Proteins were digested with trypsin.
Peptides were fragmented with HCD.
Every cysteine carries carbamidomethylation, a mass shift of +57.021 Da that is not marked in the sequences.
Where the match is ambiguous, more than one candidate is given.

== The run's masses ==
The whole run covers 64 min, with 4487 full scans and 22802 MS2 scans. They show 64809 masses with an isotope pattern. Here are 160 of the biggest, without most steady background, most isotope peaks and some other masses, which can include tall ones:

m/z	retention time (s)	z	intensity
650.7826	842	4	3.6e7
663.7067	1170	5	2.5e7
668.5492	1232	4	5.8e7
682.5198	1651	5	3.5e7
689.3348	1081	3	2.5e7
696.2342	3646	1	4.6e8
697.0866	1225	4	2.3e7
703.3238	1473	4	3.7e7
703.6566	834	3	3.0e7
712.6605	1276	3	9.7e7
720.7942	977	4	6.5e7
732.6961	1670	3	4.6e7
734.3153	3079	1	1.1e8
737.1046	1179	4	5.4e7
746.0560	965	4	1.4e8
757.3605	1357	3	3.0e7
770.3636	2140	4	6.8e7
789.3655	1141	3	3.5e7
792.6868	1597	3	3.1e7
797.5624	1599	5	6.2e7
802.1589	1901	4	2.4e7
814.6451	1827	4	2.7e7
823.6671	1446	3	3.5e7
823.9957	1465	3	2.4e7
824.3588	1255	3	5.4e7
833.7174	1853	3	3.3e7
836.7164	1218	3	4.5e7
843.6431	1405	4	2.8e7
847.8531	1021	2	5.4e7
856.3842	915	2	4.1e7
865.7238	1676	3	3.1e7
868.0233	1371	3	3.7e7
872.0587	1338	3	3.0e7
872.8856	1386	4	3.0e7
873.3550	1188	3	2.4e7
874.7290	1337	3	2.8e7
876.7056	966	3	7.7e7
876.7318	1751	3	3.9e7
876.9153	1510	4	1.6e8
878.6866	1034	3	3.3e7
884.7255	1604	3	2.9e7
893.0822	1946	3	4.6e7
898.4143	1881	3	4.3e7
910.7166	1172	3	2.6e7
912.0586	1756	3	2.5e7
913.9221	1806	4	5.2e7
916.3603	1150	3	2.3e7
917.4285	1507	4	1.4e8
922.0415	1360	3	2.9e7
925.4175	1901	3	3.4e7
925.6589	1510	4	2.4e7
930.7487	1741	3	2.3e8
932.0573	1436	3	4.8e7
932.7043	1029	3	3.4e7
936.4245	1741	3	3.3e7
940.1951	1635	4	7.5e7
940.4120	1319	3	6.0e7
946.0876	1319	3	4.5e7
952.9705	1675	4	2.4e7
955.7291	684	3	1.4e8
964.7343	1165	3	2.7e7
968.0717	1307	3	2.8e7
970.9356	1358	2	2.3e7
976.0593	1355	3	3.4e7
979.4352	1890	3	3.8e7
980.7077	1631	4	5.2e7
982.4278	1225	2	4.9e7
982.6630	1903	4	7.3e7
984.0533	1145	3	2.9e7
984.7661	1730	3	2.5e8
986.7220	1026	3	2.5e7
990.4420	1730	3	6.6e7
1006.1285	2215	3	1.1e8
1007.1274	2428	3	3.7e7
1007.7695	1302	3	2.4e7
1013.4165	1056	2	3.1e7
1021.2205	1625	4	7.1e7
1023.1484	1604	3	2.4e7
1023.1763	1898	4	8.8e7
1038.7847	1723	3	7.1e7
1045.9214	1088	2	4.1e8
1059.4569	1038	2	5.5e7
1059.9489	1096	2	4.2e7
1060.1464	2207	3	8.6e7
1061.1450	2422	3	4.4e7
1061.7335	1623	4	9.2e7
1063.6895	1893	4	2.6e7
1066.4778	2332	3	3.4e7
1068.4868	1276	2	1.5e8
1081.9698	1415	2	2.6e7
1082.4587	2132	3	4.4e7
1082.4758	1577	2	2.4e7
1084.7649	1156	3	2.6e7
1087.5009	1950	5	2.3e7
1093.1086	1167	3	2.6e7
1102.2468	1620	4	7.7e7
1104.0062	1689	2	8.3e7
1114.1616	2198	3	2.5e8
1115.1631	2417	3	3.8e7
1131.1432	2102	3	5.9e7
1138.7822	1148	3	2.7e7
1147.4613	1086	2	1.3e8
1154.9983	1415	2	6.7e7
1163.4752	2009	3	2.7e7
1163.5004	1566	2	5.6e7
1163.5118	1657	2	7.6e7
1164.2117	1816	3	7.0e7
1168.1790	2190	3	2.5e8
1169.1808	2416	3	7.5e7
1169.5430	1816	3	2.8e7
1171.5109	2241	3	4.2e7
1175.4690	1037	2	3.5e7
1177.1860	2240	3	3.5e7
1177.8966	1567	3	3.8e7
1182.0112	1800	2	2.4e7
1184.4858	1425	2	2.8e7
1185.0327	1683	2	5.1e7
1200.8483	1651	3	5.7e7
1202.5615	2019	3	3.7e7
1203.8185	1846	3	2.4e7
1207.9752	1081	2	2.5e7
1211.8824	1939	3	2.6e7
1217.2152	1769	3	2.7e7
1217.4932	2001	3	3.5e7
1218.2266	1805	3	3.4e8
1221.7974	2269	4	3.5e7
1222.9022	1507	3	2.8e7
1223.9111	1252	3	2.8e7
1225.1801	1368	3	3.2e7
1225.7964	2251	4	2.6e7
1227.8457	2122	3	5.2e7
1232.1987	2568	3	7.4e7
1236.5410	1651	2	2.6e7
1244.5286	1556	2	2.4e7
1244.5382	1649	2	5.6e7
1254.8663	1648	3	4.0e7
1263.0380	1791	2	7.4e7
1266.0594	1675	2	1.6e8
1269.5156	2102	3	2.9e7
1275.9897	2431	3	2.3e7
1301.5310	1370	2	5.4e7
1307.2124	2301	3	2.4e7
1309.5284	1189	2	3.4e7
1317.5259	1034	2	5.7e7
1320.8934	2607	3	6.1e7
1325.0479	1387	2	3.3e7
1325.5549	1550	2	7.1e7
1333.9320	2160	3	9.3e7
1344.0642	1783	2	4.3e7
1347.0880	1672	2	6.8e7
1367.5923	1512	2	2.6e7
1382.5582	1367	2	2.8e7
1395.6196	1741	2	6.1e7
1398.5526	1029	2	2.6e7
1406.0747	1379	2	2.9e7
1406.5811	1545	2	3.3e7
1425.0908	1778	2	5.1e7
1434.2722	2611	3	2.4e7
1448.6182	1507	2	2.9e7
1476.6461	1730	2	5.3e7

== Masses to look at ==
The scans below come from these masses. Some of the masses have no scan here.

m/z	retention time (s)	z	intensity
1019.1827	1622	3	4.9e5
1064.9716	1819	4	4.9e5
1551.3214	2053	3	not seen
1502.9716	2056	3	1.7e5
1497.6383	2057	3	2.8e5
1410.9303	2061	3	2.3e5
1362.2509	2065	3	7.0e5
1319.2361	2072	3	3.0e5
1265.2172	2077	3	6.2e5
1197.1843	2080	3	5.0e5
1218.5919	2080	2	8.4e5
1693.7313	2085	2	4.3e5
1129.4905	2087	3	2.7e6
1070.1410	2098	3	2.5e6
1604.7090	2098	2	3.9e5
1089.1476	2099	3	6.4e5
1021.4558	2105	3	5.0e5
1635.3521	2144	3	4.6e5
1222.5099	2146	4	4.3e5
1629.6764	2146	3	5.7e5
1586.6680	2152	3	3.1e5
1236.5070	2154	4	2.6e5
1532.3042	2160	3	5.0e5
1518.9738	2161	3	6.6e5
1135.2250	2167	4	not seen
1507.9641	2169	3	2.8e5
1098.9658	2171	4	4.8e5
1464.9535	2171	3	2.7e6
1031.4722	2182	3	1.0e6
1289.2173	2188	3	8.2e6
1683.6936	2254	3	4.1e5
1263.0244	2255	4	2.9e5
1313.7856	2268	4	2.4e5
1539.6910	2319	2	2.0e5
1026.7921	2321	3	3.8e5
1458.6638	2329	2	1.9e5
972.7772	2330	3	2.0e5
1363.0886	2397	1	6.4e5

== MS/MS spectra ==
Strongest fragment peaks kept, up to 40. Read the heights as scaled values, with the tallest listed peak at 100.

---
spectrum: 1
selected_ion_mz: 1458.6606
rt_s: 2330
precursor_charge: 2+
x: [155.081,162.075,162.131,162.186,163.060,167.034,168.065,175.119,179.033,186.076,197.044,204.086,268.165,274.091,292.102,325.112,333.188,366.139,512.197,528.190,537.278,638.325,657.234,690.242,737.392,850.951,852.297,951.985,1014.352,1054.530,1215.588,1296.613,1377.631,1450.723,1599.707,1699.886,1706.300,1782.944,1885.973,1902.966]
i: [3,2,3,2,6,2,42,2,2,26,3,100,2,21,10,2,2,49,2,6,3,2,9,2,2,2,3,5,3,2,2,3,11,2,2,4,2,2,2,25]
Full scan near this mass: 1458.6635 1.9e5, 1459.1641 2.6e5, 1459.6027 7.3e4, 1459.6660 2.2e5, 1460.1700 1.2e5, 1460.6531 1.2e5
Call: GPLANPIWNVTGFTGR, glycosylated (about 1216 Da of glycan, composition uncertain)
Assignment confidence: 90%
Ions assigned: 155.081 -> b2 | 168.065 -> HexNAc-2H2O oxonium | 175.119 -> y1 | 186.076 -> HexNAc-H2O oxonium | 204.086 -> HexNAc oxonium | 268.165 -> b3 | 333.188 -> y3 | 366.139 -> HexHexNAc oxonium | 528.190 -> Hex2HexNAc oxonium | 537.278 -> y5 | 638.325 -> y6 | 737.392 -> y7 | 951.985 -> Y1 2+ | 1215.588 -> Y4 2+ | 1296.613 -> Y5 2+ | 1699.886 -> Y0 | 1902.966 -> Y1

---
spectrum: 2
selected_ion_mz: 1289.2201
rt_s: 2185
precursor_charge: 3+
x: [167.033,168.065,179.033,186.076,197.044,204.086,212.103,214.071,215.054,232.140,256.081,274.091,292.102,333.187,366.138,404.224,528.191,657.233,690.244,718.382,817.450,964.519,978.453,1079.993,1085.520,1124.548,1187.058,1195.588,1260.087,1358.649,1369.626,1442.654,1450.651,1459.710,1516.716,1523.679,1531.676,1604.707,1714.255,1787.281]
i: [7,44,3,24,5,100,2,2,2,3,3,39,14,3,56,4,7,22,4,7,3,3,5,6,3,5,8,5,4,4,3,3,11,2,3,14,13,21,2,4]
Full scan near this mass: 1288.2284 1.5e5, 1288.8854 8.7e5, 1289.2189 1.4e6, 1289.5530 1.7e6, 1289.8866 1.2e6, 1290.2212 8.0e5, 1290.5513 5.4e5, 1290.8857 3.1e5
Call: ITPNNN[Glycan:HexNAc3Hex4Fuc1NeuAc1]GTYACFVSNLATGR as its M+1 isotope
Assignment confidence: 90%
Ions assigned: 168.065 -> HexNAc-2H2O oxonium | 186.076 -> HexNAc-H2O oxonium | 204.086 -> HexNAc oxonium | 212.103 -> internal-PN | 232.140 -> y2 | 274.091 -> NeuAc-H2O oxonium | 292.102 -> NeuAc oxonium | 333.187 -> y3 | 366.138 -> HexHexNAc oxonium | 404.224 -> y4 | 528.191 -> Hex2HexNAc oxonium | 657.233 -> HexHexNAcNeuAc oxonium | 718.382 -> y7 | 817.450 -> y8 | 964.519 -> y9 | 978.453 -> y18 2+ | 1085.520 -> Y0 2+ | 1124.548 -> y10 | 1187.058 -> Y1 2+ | 1195.588 -> y11 | 1260.087 -> Y1+Fuc 2+ | 1358.649 -> y12 | 1369.626 -> Y3 2+ | 1450.651 -> Y4 2+ | 1516.716 -> y14 | 1531.676 -> Y5 2+

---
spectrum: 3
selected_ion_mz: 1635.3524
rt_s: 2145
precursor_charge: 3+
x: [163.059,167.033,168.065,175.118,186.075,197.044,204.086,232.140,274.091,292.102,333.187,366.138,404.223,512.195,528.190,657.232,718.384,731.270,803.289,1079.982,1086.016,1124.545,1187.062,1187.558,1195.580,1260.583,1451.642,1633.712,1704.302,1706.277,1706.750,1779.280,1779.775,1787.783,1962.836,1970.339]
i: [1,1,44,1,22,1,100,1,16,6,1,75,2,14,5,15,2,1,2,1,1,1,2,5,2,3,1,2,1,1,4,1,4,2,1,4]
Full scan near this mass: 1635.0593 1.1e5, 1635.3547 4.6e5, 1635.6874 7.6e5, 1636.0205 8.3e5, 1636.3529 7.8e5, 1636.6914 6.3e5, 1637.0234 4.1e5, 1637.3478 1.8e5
Call: no confident match

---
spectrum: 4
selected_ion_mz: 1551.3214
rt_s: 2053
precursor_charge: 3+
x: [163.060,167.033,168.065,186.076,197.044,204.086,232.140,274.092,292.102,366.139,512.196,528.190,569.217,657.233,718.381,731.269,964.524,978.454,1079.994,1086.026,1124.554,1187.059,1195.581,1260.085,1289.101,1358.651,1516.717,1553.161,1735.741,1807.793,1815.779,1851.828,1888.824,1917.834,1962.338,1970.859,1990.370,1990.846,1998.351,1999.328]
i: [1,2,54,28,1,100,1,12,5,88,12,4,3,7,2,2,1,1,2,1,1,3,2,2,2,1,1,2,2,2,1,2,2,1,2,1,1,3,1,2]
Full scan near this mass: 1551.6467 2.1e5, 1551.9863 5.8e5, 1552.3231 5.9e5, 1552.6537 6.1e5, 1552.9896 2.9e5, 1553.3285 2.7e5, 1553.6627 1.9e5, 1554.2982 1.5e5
Call: unassigned

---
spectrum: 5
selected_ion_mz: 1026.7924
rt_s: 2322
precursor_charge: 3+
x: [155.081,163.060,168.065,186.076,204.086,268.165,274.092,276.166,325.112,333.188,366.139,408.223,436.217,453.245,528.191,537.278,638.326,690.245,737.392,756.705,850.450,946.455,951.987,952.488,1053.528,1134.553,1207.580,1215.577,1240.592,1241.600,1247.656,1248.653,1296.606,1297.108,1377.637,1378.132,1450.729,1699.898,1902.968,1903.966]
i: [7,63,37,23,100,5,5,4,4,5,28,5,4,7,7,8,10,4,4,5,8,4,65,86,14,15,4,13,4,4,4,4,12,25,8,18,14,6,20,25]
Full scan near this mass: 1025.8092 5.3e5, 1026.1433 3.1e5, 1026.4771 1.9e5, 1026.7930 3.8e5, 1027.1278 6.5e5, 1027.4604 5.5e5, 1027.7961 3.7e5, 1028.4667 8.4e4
Call: GPLANPIWNVTGFTGR plus an N-glycan near 1378 Da; its composition is open
Assignment confidence: 90%
Ions assigned: 155.081 -> b2 | 168.065 -> HexNAc-2H2O oxonium | 186.076 -> HexNAc-H2O oxonium | 204.086 -> HexNAc oxonium | 268.165 -> b3 | 333.188 -> y3 | 366.139 -> HexHexNAc oxonium | 436.217 -> b5-NH3 | 453.245 -> b5 | 528.191 -> Hex2HexNAc oxonium | 537.278 -> y5 | 638.326 -> y6 | 737.392 -> y7 | 756.705 -> Y3 3+ | 850.450 -> Y0 2+ | 951.987 -> Y1 2+ | 952.488 -> Y1 2+ isotope | 1053.528 -> Y2 2+ | 1134.553 -> Y3 2+ | 1215.577 -> Y4 2+ | 1247.656 -> y11 | 1248.653 -> y11 isotope | 1296.606 -> Y5 2+ | 1297.108 -> Y5 2+ isotope | 1699.898 -> Y0 | 1902.968 -> Y1 | 1903.966 -> Y1 isotope

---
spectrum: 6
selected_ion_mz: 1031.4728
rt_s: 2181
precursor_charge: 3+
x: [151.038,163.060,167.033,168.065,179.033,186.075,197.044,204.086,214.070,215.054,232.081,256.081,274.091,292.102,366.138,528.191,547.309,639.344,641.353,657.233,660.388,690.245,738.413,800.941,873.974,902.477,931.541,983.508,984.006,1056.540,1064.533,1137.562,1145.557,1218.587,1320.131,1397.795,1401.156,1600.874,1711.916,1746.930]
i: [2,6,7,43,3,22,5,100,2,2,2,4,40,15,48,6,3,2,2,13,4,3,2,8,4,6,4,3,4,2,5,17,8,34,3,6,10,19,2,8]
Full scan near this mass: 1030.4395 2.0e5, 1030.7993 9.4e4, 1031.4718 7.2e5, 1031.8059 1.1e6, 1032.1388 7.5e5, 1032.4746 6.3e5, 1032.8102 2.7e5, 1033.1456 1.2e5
Call: VPGN[Glycan:HexNAc3Hex4Fuc1NeuAc1]VTAVLGETLK
Assignment confidence: 90%
Ions assigned: 168.065 -> HexNAc-2H2O oxonium | 186.075 -> HexNAc-H2O oxonium | 204.086 -> HexNAc oxonium | 274.091 -> NeuAc-H2O oxonium | 292.102 -> NeuAc oxonium | 366.138 -> HexHexNAc oxonium | 528.191 -> Hex2HexNAc oxonium | 547.309 -> y5 | 639.344 -> b7 | 641.353 -> y13-NH3 2+ | 657.233 -> HexHexNAcNeuAc oxonium | 660.388 -> y6 | 738.413 -> b8 | 800.941 -> Y1 2+ | 873.974 -> Y1+Fuc 2+ | 902.477 -> Y2 2+ | 931.541 -> y9 | 983.508 -> Y3 2+ | 984.006 -> Y3 2+ isotope | 1064.533 -> Y4 2+ | 1145.557 -> Y5 2+ | 1397.795 -> Y0 | 1600.874 -> Y1 | 1746.930 -> Y1+Fuc

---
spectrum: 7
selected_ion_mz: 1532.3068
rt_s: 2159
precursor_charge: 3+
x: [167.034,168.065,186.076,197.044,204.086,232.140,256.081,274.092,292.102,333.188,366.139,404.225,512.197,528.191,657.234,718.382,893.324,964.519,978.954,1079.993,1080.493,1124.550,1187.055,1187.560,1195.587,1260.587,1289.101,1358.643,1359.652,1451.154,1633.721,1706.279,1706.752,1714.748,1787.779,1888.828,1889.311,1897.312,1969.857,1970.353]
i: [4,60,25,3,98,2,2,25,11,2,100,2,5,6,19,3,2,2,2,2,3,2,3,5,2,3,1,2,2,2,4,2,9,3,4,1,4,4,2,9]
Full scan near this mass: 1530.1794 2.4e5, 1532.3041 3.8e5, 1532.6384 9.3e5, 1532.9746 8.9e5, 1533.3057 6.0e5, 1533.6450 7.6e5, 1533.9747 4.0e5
Call: unassigned

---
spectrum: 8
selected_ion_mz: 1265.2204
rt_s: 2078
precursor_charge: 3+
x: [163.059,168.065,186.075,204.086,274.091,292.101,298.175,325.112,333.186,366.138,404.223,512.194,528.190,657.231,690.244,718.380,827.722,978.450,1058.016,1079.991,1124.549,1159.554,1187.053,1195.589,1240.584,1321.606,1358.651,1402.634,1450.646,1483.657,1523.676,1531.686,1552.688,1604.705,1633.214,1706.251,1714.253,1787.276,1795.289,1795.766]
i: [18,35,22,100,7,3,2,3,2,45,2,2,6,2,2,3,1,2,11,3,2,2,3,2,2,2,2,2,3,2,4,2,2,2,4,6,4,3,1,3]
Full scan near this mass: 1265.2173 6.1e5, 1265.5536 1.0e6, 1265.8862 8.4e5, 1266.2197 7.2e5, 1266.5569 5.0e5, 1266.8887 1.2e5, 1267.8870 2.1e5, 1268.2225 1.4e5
Call: ITPNNNGTYACFVSNLATGR carrying about 1623 Da of N-glycan of unsettled composition, taking the precursor as the M+1 isotope peak
Assignment confidence: 90%
Ions assigned: 168.065 -> HexNAc-2H2O oxonium | 186.075 -> HexNAc-H2O oxonium | 204.086 -> HexNAc oxonium | 333.186 -> y3 | 366.138 -> HexHexNAc oxonium | 404.223 -> y4 | 528.190 -> Hex2HexNAc oxonium | 718.380 -> y7 | 978.450 -> y18 2+ | 1124.549 -> y10 | 1187.053 -> Y1 2+ | 1195.589 -> y11 | 1358.651 -> y12 | 1450.646 -> Y4 2+ | 1531.686 -> Y5 2+

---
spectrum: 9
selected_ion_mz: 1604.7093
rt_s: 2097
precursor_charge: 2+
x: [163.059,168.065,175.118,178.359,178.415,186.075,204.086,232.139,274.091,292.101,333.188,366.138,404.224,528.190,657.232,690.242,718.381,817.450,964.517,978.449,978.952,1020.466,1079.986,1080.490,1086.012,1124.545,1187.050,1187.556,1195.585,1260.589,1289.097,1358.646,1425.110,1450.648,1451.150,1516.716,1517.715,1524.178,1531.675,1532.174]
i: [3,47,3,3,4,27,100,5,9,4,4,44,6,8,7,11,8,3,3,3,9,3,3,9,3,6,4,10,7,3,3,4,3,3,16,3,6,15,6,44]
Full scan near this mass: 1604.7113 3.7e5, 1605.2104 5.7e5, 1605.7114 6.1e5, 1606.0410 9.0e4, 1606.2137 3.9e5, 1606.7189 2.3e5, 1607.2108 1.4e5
Call: ITPNNNGTYACFVSNLATGR, glycosylated (about 1038 Da of glycan, composition uncertain)
Assignment confidence: 90%
Ions assigned: 168.065 -> HexNAc-2H2O oxonium | 175.118 -> y1 | 186.075 -> HexNAc-H2O oxonium | 204.086 -> HexNAc oxonium | 232.139 -> y2 | 333.188 -> y3 | 366.138 -> HexHexNAc oxonium | 404.224 -> y4 | 528.190 -> Hex2HexNAc oxonium | 718.381 -> y7 | 817.450 -> y8 | 964.517 -> y9 | 978.449 -> y18 2+ | 1020.466 -> y19-NH3 2+ | 1124.545 -> y10 | 1187.050 -> Y1 2+ | 1187.556 -> Y1 2+ isotope | 1195.585 -> y11 | 1358.646 -> y12 | 1450.648 -> Y4 2+ | 1516.716 -> y14 | 1531.675 -> Y5 2+

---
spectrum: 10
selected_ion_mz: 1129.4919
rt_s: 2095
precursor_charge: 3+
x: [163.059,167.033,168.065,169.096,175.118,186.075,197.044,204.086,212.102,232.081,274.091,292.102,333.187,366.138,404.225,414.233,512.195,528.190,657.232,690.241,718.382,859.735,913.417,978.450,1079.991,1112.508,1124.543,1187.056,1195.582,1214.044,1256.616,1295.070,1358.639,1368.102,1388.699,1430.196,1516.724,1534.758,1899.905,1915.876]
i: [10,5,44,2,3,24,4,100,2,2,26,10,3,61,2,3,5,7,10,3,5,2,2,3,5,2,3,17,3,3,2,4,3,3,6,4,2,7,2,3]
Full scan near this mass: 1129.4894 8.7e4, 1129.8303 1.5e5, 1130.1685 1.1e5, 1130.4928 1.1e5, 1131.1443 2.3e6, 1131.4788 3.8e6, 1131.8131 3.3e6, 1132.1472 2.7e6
Call: ITPNNNGTYACFVSNLATGR carrying about 1216 Da of N-glycan of unsettled composition
Assignment confidence: 90%
Ions assigned: 168.065 -> HexNAc-2H2O oxonium | 175.118 -> y1 | 186.075 -> HexNAc-H2O oxonium | 204.086 -> HexNAc oxonium | 212.102 -> internal-PN | 333.187 -> y3 | 366.138 -> HexHexNAc oxonium | 404.225 -> y4 | 414.233 -> internal-VSNL | 528.190 -> Hex2HexNAc oxonium | 718.382 -> y7 | 913.417 -> Y3 3+ | 978.450 -> y18 2+ | 1124.543 -> y10 | 1187.056 -> Y1 2+ | 1195.582 -> y11 | 1358.639 -> y12 | 1516.724 -> y14

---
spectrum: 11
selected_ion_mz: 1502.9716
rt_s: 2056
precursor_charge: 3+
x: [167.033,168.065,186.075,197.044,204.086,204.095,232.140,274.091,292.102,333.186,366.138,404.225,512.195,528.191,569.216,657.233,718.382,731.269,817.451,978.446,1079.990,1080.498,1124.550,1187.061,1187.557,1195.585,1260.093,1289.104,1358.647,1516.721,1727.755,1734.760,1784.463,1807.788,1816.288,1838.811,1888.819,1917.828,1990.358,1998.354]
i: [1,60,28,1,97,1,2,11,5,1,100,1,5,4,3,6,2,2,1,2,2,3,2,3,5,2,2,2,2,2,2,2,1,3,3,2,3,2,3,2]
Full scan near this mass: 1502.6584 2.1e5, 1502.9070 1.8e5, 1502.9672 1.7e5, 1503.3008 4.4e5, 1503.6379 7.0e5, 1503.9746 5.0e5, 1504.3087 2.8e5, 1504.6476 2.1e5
Call: ITPNNNGTYACFVSNLATGR with an N-glycan of about 2337 Da, composition not settled
Assignment confidence: 90%
Ions assigned: 168.065 -> HexNAc-2H2O oxonium | 186.075 -> HexNAc-H2O oxonium | 204.086 -> HexNAc oxonium | 232.140 -> y2 | 333.186 -> y3 | 366.138 -> HexHexNAc oxonium | 404.225 -> y4 | 512.195 -> HexHexNAcFuc oxonium | 528.191 -> Hex2HexNAc oxonium | 718.382 -> y7 | 817.451 -> y8 | 978.446 -> y18 2+ | 1124.550 -> y10 | 1187.061 -> Y1 2+ | 1187.557 -> Y1 2+ isotope | 1195.585 -> y11 | 1260.093 -> Y1+Fuc 2+ | 1358.647 -> y12 | 1516.721 -> y14

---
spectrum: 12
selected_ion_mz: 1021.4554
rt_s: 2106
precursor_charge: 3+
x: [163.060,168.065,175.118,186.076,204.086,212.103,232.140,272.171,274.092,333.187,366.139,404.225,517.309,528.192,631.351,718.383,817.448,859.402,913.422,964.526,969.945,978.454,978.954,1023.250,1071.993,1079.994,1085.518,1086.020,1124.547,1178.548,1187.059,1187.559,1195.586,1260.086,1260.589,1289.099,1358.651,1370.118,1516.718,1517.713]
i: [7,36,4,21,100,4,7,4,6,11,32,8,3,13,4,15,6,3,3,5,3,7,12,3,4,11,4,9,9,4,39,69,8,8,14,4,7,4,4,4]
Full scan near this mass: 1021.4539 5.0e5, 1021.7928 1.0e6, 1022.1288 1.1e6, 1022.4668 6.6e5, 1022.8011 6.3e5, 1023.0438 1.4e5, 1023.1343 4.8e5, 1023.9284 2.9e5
Call: ITPNNNGTYACFVSNLATGR plus an N-glycan near 892 Da; its composition is open
Assignment confidence: 90%
Ions assigned: 168.065 -> HexNAc-2H2O oxonium | 175.118 -> y1 | 186.076 -> HexNAc-H2O oxonium | 204.086 -> HexNAc oxonium | 212.103 -> internal-PN | 232.140 -> y2 | 333.187 -> y3 | 366.139 -> HexHexNAc oxonium | 404.225 -> y4 | 517.309 -> y5 | 528.192 -> Hex2HexNAc oxonium | 631.351 -> y6 | 718.383 -> y7 | 817.448 -> y8 | 859.402 -> Y2 3+ | 913.422 -> Y3 3+ | 964.526 -> y9 | 969.945 -> y18-NH3 2+ | 978.454 -> y18 2+ | 978.954 -> y18 2+ isotope | 1085.518 -> Y0 2+ | 1086.020 -> Y0 2+ isotope | 1124.547 -> y10 | 1187.059 -> Y1 2+ | 1187.559 -> Y1 2+ isotope | 1195.586 -> y11 | 1358.651 -> y12 | 1516.718 -> y14 | 1517.713 -> y14 isotope

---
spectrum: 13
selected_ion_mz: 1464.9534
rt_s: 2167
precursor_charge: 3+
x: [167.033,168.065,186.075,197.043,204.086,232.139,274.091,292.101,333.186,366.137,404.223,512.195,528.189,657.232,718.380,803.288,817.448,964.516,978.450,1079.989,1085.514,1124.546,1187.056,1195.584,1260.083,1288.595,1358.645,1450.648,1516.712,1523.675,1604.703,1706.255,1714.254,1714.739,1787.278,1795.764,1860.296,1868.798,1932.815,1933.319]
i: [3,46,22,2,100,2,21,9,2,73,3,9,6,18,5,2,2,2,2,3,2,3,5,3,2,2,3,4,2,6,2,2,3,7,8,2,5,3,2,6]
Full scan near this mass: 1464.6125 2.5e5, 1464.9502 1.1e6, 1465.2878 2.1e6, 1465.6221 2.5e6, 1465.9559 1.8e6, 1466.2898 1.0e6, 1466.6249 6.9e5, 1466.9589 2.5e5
Call: ITPNNN[Glycan:HexNAc4Hex6Fuc1NeuAc1]GTYACFVSNLATGR as its M+1 isotope
Assignment confidence: 90%
Ions assigned: 168.065 -> HexNAc-2H2O oxonium | 186.075 -> HexNAc-H2O oxonium | 204.086 -> HexNAc oxonium | 232.139 -> y2 | 274.091 -> NeuAc-H2O oxonium | 292.101 -> NeuAc oxonium | 333.186 -> y3 | 366.137 -> HexHexNAc oxonium | 404.223 -> y4 | 512.195 -> HexHexNAcFuc oxonium | 528.189 -> Hex2HexNAc oxonium | 657.232 -> HexHexNAcNeuAc oxonium | 718.380 -> y7 | 817.448 -> y8 | 964.516 -> y9 | 978.450 -> y18 2+ | 1085.514 -> Y0 2+ | 1124.546 -> y10 | 1187.056 -> Y1 2+ | 1195.584 -> y11 | 1260.083 -> Y1+Fuc 2+ | 1288.595 -> Y2 2+ | 1358.645 -> y12 | 1450.648 -> Y4 2+ | 1516.712 -> y14

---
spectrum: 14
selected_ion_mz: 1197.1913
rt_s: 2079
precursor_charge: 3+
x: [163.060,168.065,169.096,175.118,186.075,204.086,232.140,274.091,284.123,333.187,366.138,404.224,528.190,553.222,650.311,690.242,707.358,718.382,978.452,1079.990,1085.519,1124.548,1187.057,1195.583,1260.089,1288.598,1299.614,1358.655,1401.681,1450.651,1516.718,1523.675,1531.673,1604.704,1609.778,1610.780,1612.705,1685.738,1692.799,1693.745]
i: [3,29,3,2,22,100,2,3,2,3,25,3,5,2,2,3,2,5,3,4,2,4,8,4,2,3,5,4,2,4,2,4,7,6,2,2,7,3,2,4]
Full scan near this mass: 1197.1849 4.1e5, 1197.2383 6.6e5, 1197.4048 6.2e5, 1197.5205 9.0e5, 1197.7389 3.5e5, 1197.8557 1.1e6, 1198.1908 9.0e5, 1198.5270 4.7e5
Call: ITPNNNGTYACFVSNLATGR carrying about 1420 Da of N-glycan of unsettled composition
Assignment confidence: 90%
Ions assigned: 168.065 -> HexNAc-2H2O oxonium | 175.118 -> y1 | 186.075 -> HexNAc-H2O oxonium | 204.086 -> HexNAc oxonium | 232.140 -> y2 | 333.187 -> y3 | 366.138 -> HexHexNAc oxonium | 404.224 -> y4 | 528.190 -> Hex2HexNAc oxonium | 718.382 -> y7 | 978.452 -> y18 2+ | 1085.519 -> Y0 2+ | 1124.548 -> y10 | 1187.057 -> Y1 2+ | 1195.583 -> y11 | 1288.598 -> Y2 2+ | 1358.655 -> y12 | 1450.651 -> Y4 2+ | 1516.718 -> y14 | 1531.673 -> Y5 2+

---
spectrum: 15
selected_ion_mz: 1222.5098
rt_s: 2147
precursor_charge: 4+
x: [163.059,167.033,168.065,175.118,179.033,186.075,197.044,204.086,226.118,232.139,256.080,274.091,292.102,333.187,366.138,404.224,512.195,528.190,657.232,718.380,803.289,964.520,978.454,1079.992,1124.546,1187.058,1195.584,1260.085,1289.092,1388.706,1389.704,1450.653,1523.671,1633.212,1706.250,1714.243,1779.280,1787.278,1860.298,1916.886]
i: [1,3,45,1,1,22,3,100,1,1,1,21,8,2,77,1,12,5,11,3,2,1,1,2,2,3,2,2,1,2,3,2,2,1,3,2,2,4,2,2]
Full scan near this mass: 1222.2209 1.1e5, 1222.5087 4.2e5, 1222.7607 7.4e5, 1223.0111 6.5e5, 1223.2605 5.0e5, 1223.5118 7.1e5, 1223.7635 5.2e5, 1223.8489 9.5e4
Call: ITPNNN[Glycan:HexNAc5Hex6Fuc1NeuAc2]GTYACFVSNLATGR as its M+1 isotope
Assignment confidence: 90%
Ions assigned: 168.065 -> HexNAc-2H2O oxonium | 175.118 -> y1 | 186.075 -> HexNAc-H2O oxonium | 204.086 -> HexNAc oxonium | 232.139 -> y2 | 274.091 -> NeuAc-H2O oxonium | 292.102 -> NeuAc oxonium | 333.187 -> y3 | 366.138 -> HexHexNAc oxonium | 404.224 -> y4 | 512.195 -> HexHexNAcFuc oxonium | 528.190 -> Hex2HexNAc oxonium | 657.232 -> HexHexNAcNeuAc oxonium | 718.380 -> y7 | 964.520 -> y9 | 978.454 -> y18 2+ | 1124.546 -> y10 | 1187.058 -> Y1 2+ | 1195.584 -> y11 | 1260.085 -> Y1+Fuc 2+ | 1450.653 -> Y4 2+

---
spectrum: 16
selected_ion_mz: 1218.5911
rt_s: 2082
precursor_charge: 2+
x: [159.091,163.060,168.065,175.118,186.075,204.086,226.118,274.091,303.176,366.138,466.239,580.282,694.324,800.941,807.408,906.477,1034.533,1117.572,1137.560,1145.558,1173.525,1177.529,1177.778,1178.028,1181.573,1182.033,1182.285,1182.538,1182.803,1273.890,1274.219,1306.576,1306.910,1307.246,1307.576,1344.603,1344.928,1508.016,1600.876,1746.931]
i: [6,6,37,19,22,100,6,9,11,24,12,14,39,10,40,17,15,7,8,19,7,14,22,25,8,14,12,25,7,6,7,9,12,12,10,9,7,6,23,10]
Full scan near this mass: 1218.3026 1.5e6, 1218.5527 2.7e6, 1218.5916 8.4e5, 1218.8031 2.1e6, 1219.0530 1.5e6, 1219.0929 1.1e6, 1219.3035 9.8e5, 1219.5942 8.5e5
Call: unknown

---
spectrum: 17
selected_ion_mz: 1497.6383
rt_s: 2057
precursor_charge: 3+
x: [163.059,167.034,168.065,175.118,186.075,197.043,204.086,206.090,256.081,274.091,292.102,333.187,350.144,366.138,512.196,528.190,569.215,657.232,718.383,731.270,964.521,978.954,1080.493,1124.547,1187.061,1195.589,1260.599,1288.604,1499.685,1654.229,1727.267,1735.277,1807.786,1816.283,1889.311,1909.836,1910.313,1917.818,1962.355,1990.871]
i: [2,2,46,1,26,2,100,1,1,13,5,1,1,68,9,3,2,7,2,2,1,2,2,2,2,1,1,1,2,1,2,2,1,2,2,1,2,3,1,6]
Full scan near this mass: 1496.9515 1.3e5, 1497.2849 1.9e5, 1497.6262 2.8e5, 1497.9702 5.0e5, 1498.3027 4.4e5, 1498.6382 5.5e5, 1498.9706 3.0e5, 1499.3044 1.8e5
Call: ITPNNNGTYACFVSNLATGR, glycosylated (about 2321 Da of glycan, composition uncertain)
Assignment confidence: 90%
Ions assigned: 168.065 -> HexNAc-2H2O oxonium | 175.118 -> y1 | 186.075 -> HexNAc-H2O oxonium | 204.086 -> HexNAc oxonium | 333.187 -> y3 | 366.138 -> HexHexNAc oxonium | 512.196 -> HexHexNAcFuc oxonium | 528.190 -> Hex2HexNAc oxonium | 718.383 -> y7 | 964.521 -> y9 | 1124.547 -> y10 | 1187.061 -> Y1 2+ | 1195.589 -> y11 | 1288.604 -> Y2 2+ | 1499.685 -> y14-NH3

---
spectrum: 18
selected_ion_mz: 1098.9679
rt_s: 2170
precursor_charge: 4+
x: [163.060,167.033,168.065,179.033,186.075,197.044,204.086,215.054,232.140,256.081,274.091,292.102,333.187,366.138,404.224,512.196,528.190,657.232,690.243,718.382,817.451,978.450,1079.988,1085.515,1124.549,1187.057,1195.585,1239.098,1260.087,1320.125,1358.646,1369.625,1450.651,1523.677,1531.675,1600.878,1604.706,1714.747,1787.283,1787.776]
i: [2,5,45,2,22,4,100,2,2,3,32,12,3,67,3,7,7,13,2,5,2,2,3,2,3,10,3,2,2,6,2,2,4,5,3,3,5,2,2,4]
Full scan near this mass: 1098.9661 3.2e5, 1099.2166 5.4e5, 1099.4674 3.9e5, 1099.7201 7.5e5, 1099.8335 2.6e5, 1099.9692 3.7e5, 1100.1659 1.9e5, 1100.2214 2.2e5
Call: ITPNNN[Glycan:HexNAc4Hex6Fuc1NeuAc1]GTYACFVSNLATGR as its M+1 isotope
Assignment confidence: 90%
Ions assigned: 168.065 -> HexNAc-2H2O oxonium | 186.075 -> HexNAc-H2O oxonium | 204.086 -> HexNAc oxonium | 232.140 -> y2 | 274.091 -> NeuAc-H2O oxonium | 292.102 -> NeuAc oxonium | 333.187 -> y3 | 366.138 -> HexHexNAc oxonium | 404.224 -> y4 | 512.196 -> HexHexNAcFuc oxonium | 528.190 -> Hex2HexNAc oxonium | 657.232 -> HexHexNAcNeuAc oxonium | 718.382 -> y7 | 817.451 -> y8 | 978.450 -> y18 2+ | 1085.515 -> Y0 2+ | 1124.549 -> y10 | 1187.057 -> Y1 2+ | 1195.585 -> y11 | 1260.087 -> Y1+Fuc 2+ | 1358.646 -> y12 | 1369.625 -> Y3 2+ | 1450.651 -> Y4 2+ | 1531.675 -> Y5 2+

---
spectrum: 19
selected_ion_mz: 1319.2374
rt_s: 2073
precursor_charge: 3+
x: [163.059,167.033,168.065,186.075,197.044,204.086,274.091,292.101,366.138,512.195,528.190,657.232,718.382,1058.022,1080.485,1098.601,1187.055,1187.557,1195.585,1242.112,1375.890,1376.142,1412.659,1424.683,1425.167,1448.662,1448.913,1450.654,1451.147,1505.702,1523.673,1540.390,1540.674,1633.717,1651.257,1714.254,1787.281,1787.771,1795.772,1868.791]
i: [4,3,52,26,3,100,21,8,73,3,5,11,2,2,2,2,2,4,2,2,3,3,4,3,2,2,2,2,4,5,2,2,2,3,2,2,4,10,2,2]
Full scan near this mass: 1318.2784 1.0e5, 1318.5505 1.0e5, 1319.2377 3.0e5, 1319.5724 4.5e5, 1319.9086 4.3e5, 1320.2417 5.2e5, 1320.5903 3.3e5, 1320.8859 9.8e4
Call: unidentified

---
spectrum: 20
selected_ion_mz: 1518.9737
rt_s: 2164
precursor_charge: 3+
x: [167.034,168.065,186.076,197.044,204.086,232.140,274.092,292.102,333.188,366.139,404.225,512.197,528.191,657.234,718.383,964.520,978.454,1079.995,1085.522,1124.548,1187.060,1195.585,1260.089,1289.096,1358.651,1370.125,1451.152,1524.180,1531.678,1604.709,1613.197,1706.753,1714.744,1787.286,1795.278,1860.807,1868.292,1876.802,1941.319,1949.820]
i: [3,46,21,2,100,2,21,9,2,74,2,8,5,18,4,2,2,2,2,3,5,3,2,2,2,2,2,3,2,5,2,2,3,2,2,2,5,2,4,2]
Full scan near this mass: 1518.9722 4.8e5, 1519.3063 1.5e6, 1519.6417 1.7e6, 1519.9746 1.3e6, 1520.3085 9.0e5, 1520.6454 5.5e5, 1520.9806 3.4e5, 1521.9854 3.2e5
Call: ITPNNN[Glycan:HexNAc4Hex7Fuc1NeuAc1]GTYACFVSNLATGR as its M+1 isotope
Assignment confidence: 90%
Ions assigned: 168.065 -> HexNAc-2H2O oxonium | 186.076 -> HexNAc-H2O oxonium | 204.086 -> HexNAc oxonium | 232.140 -> y2 | 274.092 -> NeuAc-H2O oxonium | 292.102 -> NeuAc oxonium | 333.188 -> y3 | 366.139 -> HexHexNAc oxonium | 404.225 -> y4 | 512.197 -> HexHexNAcFuc oxonium | 528.191 -> Hex2HexNAc oxonium | 657.234 -> HexHexNAcNeuAc oxonium | 718.383 -> y7 | 964.520 -> y9 | 978.454 -> y18 2+ | 1085.522 -> Y0 2+ | 1124.548 -> y10 | 1187.060 -> Y1 2+ | 1195.585 -> y11 | 1260.089 -> Y1+Fuc 2+ | 1358.651 -> y12 | 1531.678 -> Y5 2+

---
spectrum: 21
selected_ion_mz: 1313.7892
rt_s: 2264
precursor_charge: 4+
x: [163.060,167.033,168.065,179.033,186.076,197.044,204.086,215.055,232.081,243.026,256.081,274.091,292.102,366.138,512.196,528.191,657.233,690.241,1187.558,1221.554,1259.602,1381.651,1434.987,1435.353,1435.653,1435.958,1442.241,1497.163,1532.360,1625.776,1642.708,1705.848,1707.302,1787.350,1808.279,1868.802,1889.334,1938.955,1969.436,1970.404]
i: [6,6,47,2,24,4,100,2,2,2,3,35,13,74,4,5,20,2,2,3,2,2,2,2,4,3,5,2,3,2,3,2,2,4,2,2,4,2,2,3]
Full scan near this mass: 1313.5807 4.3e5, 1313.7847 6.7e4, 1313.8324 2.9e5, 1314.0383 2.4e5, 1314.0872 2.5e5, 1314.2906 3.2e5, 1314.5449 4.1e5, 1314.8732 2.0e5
Call: no confident match

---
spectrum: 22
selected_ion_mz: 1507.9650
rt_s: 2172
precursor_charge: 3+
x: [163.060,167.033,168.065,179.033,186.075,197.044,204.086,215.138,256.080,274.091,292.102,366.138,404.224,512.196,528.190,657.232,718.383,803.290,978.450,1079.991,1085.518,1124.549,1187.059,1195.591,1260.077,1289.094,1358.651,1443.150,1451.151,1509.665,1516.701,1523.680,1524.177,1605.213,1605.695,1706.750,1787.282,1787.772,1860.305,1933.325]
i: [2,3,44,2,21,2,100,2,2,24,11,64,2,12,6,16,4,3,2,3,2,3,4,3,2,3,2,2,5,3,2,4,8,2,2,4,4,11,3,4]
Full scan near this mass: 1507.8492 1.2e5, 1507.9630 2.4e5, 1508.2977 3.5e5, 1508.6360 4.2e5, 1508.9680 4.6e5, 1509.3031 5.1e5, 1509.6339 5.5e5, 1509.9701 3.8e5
Call: ITPNNN[Glycan:HexNAc4Hex5Fuc1NeuAc2]GTYACFVSNLATGR as its M+1 isotope
Assignment confidence: 90%
Ions assigned: 168.065 -> HexNAc-2H2O oxonium | 186.075 -> HexNAc-H2O oxonium | 204.086 -> HexNAc oxonium | 215.138 -> b2 | 274.091 -> NeuAc-H2O oxonium | 292.102 -> NeuAc oxonium | 366.138 -> HexHexNAc oxonium | 404.224 -> y4 | 512.196 -> HexHexNAcFuc oxonium | 528.190 -> Hex2HexNAc oxonium | 657.232 -> HexHexNAcNeuAc oxonium | 718.383 -> y7 | 978.450 -> y18 2+ | 1085.518 -> Y0 2+ | 1124.549 -> y10 | 1187.059 -> Y1 2+ | 1195.591 -> y11 | 1260.077 -> Y1+Fuc 2+ | 1358.651 -> y12

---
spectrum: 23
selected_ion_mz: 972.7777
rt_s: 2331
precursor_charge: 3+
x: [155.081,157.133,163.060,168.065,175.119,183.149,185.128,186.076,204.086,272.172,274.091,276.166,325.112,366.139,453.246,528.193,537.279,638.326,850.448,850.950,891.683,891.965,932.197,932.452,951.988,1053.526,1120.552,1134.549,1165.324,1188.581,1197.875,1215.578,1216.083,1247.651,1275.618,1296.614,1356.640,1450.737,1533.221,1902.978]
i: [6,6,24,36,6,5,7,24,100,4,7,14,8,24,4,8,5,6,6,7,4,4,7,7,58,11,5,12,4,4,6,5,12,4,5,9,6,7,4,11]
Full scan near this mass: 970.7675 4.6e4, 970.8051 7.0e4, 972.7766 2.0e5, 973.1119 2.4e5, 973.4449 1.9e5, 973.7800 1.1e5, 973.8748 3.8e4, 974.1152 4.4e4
Call: GPLANPIWNVTGFTGR carrying about 1216 Da of N-glycan of unsettled composition
Assignment confidence: 90%
Ions assigned: 155.081 -> b2 | 157.133 -> internal-LA-CO | 168.065 -> HexNAc-2H2O oxonium | 175.119 -> y1 | 185.128 -> internal-LA | 186.076 -> HexNAc-H2O oxonium | 204.086 -> HexNAc oxonium | 366.139 -> HexHexNAc oxonium | 453.246 -> b5 | 528.193 -> Hex2HexNAc oxonium | 537.279 -> y5 | 638.326 -> y6 | 850.448 -> Y0 2+ | 850.950 -> Y0 2+ isotope | 951.988 -> Y1 2+ | 1053.526 -> Y2 2+ | 1134.549 -> Y3 2+ | 1215.578 -> Y4 2+ | 1216.083 -> Y4 2+ isotope | 1247.651 -> y11 | 1296.614 -> Y5 2+ | 1450.737 -> b14-H2O | 1902.978 -> Y1

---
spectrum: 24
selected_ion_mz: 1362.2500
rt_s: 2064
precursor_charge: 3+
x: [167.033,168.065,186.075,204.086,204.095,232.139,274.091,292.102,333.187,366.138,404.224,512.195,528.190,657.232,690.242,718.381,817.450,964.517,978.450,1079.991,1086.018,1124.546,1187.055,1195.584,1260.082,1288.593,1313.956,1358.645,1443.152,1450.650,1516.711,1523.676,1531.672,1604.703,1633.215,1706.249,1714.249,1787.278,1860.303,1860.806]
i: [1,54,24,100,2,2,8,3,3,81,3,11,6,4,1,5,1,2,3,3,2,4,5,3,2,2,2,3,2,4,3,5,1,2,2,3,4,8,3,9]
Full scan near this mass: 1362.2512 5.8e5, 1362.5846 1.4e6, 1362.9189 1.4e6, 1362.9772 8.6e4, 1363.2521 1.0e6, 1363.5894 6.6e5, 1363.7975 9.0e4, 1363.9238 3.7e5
Call: ITPNNNGTYACFVSNLATGR, glycosylated (about 1915 Da of glycan, composition uncertain)
Assignment confidence: 90%
Ions assigned: 168.065 -> HexNAc-2H2O oxonium | 186.075 -> HexNAc-H2O oxonium | 204.086 -> HexNAc oxonium | 232.139 -> y2 | 333.187 -> y3 | 366.138 -> HexHexNAc oxonium | 404.224 -> y4 | 512.195 -> HexHexNAcFuc oxonium | 528.190 -> Hex2HexNAc oxonium | 718.381 -> y7 | 817.450 -> y8 | 964.517 -> y9 | 978.450 -> y18 2+ | 1124.546 -> y10 | 1187.055 -> Y1 2+ | 1195.584 -> y11 | 1260.082 -> Y1+Fuc 2+ | 1288.593 -> Y2 2+ | 1358.645 -> y12 | 1450.650 -> Y4 2+ | 1516.711 -> y14 | 1531.672 -> Y5 2+

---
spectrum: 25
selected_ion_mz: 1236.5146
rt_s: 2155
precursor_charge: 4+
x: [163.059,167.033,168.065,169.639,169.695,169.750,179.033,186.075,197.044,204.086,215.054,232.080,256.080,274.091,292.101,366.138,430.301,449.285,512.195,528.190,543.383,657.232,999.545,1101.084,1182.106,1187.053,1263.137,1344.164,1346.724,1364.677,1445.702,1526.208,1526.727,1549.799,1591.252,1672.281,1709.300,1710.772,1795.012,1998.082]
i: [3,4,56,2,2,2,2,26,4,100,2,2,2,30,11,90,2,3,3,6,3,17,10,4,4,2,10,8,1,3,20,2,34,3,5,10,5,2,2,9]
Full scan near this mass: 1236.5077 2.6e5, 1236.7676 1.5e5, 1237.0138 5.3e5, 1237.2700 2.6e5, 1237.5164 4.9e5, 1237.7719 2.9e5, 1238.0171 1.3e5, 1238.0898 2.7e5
Call: unknown

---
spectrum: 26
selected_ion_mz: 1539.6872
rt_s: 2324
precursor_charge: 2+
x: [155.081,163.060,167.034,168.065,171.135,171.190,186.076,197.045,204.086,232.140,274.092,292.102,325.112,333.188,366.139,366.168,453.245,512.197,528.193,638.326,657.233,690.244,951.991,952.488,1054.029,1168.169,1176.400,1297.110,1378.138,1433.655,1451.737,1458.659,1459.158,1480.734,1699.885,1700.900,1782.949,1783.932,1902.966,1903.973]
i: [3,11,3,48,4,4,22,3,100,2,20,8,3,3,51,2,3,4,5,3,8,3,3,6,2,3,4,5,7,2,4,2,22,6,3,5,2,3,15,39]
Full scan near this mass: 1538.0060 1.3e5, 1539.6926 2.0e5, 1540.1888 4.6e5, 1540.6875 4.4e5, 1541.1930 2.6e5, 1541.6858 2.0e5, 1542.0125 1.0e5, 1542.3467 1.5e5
Call: GPLANPIWNVTGFTGR plus an N-glycan near 1378 Da; its composition is open
Assignment confidence: 90%
Ions assigned: 155.081 -> b2 | 168.065 -> HexNAc-2H2O oxonium | 186.076 -> HexNAc-H2O oxonium | 204.086 -> HexNAc oxonium | 232.140 -> y2 | 333.188 -> y3 | 366.139 -> HexHexNAc oxonium | 453.245 -> b5 | 528.193 -> Hex2HexNAc oxonium | 638.326 -> y6 | 951.991 -> Y1 2+ | 1451.737 -> b14-NH3 | 1699.885 -> Y0 | 1700.900 -> Y0 isotope | 1902.966 -> Y1

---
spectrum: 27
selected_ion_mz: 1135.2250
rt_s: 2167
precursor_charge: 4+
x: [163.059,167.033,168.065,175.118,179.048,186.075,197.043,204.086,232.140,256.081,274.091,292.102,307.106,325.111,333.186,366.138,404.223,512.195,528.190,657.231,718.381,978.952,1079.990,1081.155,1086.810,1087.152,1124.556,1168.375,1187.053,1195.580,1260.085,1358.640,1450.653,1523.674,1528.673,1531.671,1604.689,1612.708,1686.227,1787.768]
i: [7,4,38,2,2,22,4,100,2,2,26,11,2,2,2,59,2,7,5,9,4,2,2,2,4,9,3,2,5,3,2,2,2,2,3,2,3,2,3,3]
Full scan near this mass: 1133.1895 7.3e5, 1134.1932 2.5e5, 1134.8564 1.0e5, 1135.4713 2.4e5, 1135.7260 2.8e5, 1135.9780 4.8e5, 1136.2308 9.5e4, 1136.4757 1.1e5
Call: ITPNNNGTYACFVSNLATGR carrying about 2368 Da of N-glycan of unsettled composition
Assignment confidence: 90%
Ions assigned: 168.065 -> HexNAc-2H2O oxonium | 175.118 -> y1 | 186.075 -> HexNAc-H2O oxonium | 204.086 -> HexNAc oxonium | 232.140 -> y2 | 274.091 -> NeuAc-H2O oxonium | 292.102 -> NeuAc oxonium | 333.186 -> y3 | 366.138 -> HexHexNAc oxonium | 404.223 -> y4 | 512.195 -> HexHexNAcFuc oxonium | 528.190 -> Hex2HexNAc oxonium | 657.231 -> HexHexNAcNeuAc oxonium | 718.381 -> y7 | 1124.556 -> y10 | 1187.053 -> Y1 2+ | 1195.580 -> y11 | 1260.085 -> Y1+Fuc 2+ | 1358.640 -> y12 | 1450.653 -> Y4 2+ | 1531.671 -> Y5 2+

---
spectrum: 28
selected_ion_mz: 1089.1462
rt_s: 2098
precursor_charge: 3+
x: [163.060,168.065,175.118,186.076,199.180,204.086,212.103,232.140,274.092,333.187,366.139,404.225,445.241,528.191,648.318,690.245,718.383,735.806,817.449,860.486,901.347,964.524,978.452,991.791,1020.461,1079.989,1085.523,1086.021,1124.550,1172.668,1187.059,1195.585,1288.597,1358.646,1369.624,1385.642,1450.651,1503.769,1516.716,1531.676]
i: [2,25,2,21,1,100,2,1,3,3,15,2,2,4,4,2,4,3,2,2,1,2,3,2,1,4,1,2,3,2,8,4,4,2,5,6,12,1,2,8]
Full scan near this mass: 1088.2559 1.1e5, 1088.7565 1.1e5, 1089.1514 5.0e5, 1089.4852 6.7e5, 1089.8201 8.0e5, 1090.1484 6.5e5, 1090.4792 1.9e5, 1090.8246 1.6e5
Call: ITPNNN[Glycan:HexNAc3Hex3]GTYACFVSNLATGR
Assignment confidence: 90%
Ions assigned: 168.065 -> HexNAc-2H2O oxonium | 175.118 -> y1 | 186.076 -> HexNAc-H2O oxonium | 204.086 -> HexNAc oxonium | 212.103 -> internal-PN | 232.140 -> y2 | 333.187 -> y3 | 366.139 -> HexHexNAc oxonium | 404.225 -> y4 | 528.191 -> Hex2HexNAc oxonium | 718.383 -> y7 | 817.449 -> y8 | 964.524 -> y9 | 978.452 -> y18 2+ | 1020.461 -> y19-NH3 2+ | 1085.523 -> Y0 2+ | 1086.021 -> Y0 2+ isotope | 1124.550 -> y10 | 1187.059 -> Y1 2+ | 1195.585 -> y11 | 1288.597 -> Y2 2+ | 1358.646 -> y12 | 1369.624 -> Y3 2+ | 1450.651 -> Y4 2+ | 1516.716 -> y14 | 1531.676 -> Y5 2+

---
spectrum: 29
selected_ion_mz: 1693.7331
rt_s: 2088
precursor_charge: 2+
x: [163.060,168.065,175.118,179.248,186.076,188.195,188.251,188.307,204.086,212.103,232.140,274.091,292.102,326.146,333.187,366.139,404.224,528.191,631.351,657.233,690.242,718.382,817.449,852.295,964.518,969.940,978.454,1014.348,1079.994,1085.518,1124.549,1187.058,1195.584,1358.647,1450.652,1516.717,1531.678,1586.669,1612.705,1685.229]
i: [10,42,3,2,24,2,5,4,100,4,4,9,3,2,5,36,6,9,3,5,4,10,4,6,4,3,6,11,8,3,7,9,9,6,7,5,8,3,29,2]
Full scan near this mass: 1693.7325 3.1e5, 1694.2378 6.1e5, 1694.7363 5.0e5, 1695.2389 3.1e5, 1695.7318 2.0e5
Call: ITPNNNGTYACFVSNLATGR with an N-glycan of about 1216 Da, composition not settled
Assignment confidence: 90%
Ions assigned: 168.065 -> HexNAc-2H2O oxonium | 175.118 -> y1 | 186.076 -> HexNAc-H2O oxonium | 204.086 -> HexNAc oxonium | 212.103 -> internal-PN | 232.140 -> y2 | 326.146 -> internal-PNN | 333.187 -> y3 | 366.139 -> HexHexNAc oxonium | 404.224 -> y4 | 528.191 -> Hex2HexNAc oxonium | 631.351 -> y6 | 718.382 -> y7 | 817.449 -> y8 | 964.518 -> y9 | 969.940 -> y18-NH3 2+ | 978.454 -> y18 2+ | 1085.518 -> Y0 2+ | 1124.549 -> y10 | 1187.058 -> Y1 2+ | 1195.584 -> y11 | 1358.647 -> y12 | 1450.652 -> Y4 2+ | 1516.717 -> y14 | 1531.678 -> Y5 2+

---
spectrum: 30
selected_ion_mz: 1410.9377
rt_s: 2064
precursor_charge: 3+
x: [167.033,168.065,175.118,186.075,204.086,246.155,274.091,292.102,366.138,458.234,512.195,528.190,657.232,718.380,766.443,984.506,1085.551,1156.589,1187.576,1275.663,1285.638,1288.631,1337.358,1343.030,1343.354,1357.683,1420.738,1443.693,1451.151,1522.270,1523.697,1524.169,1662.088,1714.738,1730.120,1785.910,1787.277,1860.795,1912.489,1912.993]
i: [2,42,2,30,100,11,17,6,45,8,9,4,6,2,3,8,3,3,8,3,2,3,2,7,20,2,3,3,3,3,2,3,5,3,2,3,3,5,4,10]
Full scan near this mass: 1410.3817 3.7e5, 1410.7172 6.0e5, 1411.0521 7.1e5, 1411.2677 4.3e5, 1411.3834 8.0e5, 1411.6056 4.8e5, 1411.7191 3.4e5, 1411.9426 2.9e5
Call: no reliable match

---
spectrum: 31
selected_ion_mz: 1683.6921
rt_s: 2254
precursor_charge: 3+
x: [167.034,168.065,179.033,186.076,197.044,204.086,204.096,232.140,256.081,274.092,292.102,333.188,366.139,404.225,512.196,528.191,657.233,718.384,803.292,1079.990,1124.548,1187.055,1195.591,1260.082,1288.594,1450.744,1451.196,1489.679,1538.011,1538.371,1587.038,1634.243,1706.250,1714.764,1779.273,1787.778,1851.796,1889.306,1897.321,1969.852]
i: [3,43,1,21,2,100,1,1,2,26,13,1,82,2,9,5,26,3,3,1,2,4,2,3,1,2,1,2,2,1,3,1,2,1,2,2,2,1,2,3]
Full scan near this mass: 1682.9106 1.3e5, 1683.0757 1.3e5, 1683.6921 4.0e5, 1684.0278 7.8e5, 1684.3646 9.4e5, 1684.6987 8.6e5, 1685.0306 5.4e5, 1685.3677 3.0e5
Call: ITPNNN[Glycan:HexNAc5Hex7Fuc1NeuAc2]GTYACFVSNLATGR as its M+1 isotope
Assignment confidence: 90%
Ions assigned: 168.065 -> HexNAc-2H2O oxonium | 186.076 -> HexNAc-H2O oxonium | 204.086 -> HexNAc oxonium | 232.140 -> y2 | 274.092 -> NeuAc-H2O oxonium | 292.102 -> NeuAc oxonium | 333.188 -> y3 | 366.139 -> HexHexNAc oxonium | 404.225 -> y4 | 512.196 -> HexHexNAcFuc oxonium | 528.191 -> Hex2HexNAc oxonium | 657.233 -> HexHexNAcNeuAc oxonium | 718.384 -> y7 | 1124.548 -> y10 | 1187.055 -> Y1 2+ | 1195.591 -> y11 | 1260.082 -> Y1+Fuc 2+ | 1288.594 -> Y2 2+

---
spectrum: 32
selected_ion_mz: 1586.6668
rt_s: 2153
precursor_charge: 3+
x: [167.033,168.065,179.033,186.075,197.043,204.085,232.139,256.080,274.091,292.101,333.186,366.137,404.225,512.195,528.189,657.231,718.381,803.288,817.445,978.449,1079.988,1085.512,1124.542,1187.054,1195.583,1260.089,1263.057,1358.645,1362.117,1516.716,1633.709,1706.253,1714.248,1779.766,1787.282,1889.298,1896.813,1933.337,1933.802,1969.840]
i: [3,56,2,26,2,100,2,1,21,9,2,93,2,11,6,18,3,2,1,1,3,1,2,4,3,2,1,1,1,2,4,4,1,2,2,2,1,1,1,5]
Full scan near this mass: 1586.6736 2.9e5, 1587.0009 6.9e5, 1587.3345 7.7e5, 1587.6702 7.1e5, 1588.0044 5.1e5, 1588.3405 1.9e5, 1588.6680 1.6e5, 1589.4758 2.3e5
Call: ITPNNN[Glycan:HexNAc5Hex7Fuc1NeuAc1]GTYACFVSNLATGR as its M+1 isotope
Assignment confidence: 90%
Ions assigned: 168.065 -> HexNAc-2H2O oxonium | 186.075 -> HexNAc-H2O oxonium | 204.085 -> HexNAc oxonium | 232.139 -> y2 | 274.091 -> NeuAc-H2O oxonium | 292.101 -> NeuAc oxonium | 333.186 -> y3 | 366.137 -> HexHexNAc oxonium | 404.225 -> y4 | 512.195 -> HexHexNAcFuc oxonium | 528.189 -> Hex2HexNAc oxonium | 657.231 -> HexHexNAcNeuAc oxonium | 718.381 -> y7 | 817.445 -> y8 | 978.449 -> y18 2+ | 1085.512 -> Y0 2+ | 1124.542 -> y10 | 1187.054 -> Y1 2+ | 1195.583 -> y11 | 1260.089 -> Y1+Fuc 2+ | 1358.645 -> y12 | 1516.716 -> y14

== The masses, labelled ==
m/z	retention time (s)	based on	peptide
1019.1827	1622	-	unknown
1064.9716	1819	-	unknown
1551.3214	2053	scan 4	unknown
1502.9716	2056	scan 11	ITPNNNGTYACFVSNLATGR plus an N-glycan near 2337 Da; its composition is open
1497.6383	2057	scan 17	ITPNNNGTYACFVSNLATGR with an N-glycan of about 2321 Da, composition not settled
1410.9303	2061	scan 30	unknown
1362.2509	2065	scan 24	ITPNNNGTYACFVSNLATGR plus an N-glycan near 1915 Da; its composition is open
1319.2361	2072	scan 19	unknown
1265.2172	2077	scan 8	ITPNNNGTYACFVSNLATGR carrying about 1623 Da of N-glycan of unsettled composition, taking the precursor as the M+1 isotope peak
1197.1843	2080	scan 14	ITPNNNGTYACFVSNLATGR with an N-glycan of about 1420 Da, composition not settled
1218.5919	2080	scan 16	unknown
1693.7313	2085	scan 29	ITPNNNGTYACFVSNLATGR carrying about 1216 Da of N-glycan of unsettled composition
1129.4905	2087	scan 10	ITPNNNGTYACFVSNLATGR with an N-glycan of about 1216 Da, composition not settled
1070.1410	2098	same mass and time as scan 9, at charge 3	ITPNNNGTYACFVSNLATGR carrying about 1038 Da of N-glycan of unsettled composition
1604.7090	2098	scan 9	ITPNNNGTYACFVSNLATGR, glycosylated (about 1038 Da of glycan, composition uncertain)
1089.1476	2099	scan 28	ITPNNN[Glycan:HexNAc3Hex3]GTYACFVSNLATGR
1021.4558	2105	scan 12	ITPNNNGTYACFVSNLATGR plus an N-glycan near 892 Da; its composition is open
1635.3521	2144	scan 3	unknown
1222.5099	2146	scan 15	ITPNNN[Glycan:HexNAc5Hex6Fuc1NeuAc2]GTYACFVSNLATGR as its M+1 isotope
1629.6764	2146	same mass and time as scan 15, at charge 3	ITPNNN[Glycan:HexNAc5Hex6Fuc1NeuAc2]GTYACFVSNLATGR as its M+1 isotope
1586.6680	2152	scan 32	ITPNNN[Glycan:HexNAc5Hex7Fuc1NeuAc1]GTYACFVSNLATGR as its M+1 isotope
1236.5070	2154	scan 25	unknown
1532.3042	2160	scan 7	unknown
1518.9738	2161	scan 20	ITPNNN[Glycan:HexNAc4Hex7Fuc1NeuAc1]GTYACFVSNLATGR as its M+1 isotope
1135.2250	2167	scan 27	ITPNNNGTYACFVSNLATGR carrying about 2368 Da of N-glycan of unsettled composition
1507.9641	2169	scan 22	ITPNNN[Glycan:HexNAc4Hex5Fuc1NeuAc2]GTYACFVSNLATGR as its M+1 isotope
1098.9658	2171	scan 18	ITPNNN[Glycan:HexNAc4Hex6Fuc1NeuAc1]GTYACFVSNLATGR as its M+1 isotope
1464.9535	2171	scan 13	ITPNNN[Glycan:HexNAc4Hex6Fuc1NeuAc1]GTYACFVSNLATGR as its M+1 isotope
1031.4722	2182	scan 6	VPGN[Glycan:HexNAc3Hex4Fuc1NeuAc1]VTAVLGETLK
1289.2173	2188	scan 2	ITPNNN[Glycan:HexNAc3Hex4Fuc1NeuAc1]GTYACFVSNLATGR as its M+1 isotope
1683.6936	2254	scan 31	ITPNNN[Glycan:HexNAc5Hex7Fuc1NeuAc2]GTYACFVSNLATGR as its M+1 isotope
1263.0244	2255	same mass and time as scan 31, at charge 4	ITPNNN[Glycan:HexNAc5Hex7Fuc1NeuAc2]GTYACFVSNLATGR as its M+1 isotope
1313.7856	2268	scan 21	unknown
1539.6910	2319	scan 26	GPLANPIWNVTGFTGR plus an N-glycan near 1378 Da; its composition is open
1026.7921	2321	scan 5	GPLANPIWNVTGFTGR carrying about 1378 Da of N-glycan of unsettled composition
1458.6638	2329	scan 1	GPLANPIWNVTGFTGR plus an N-glycan near 1216 Da; its composition is open
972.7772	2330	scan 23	GPLANPIWNVTGFTGR with an N-glycan of about 1216 Da, composition not settled
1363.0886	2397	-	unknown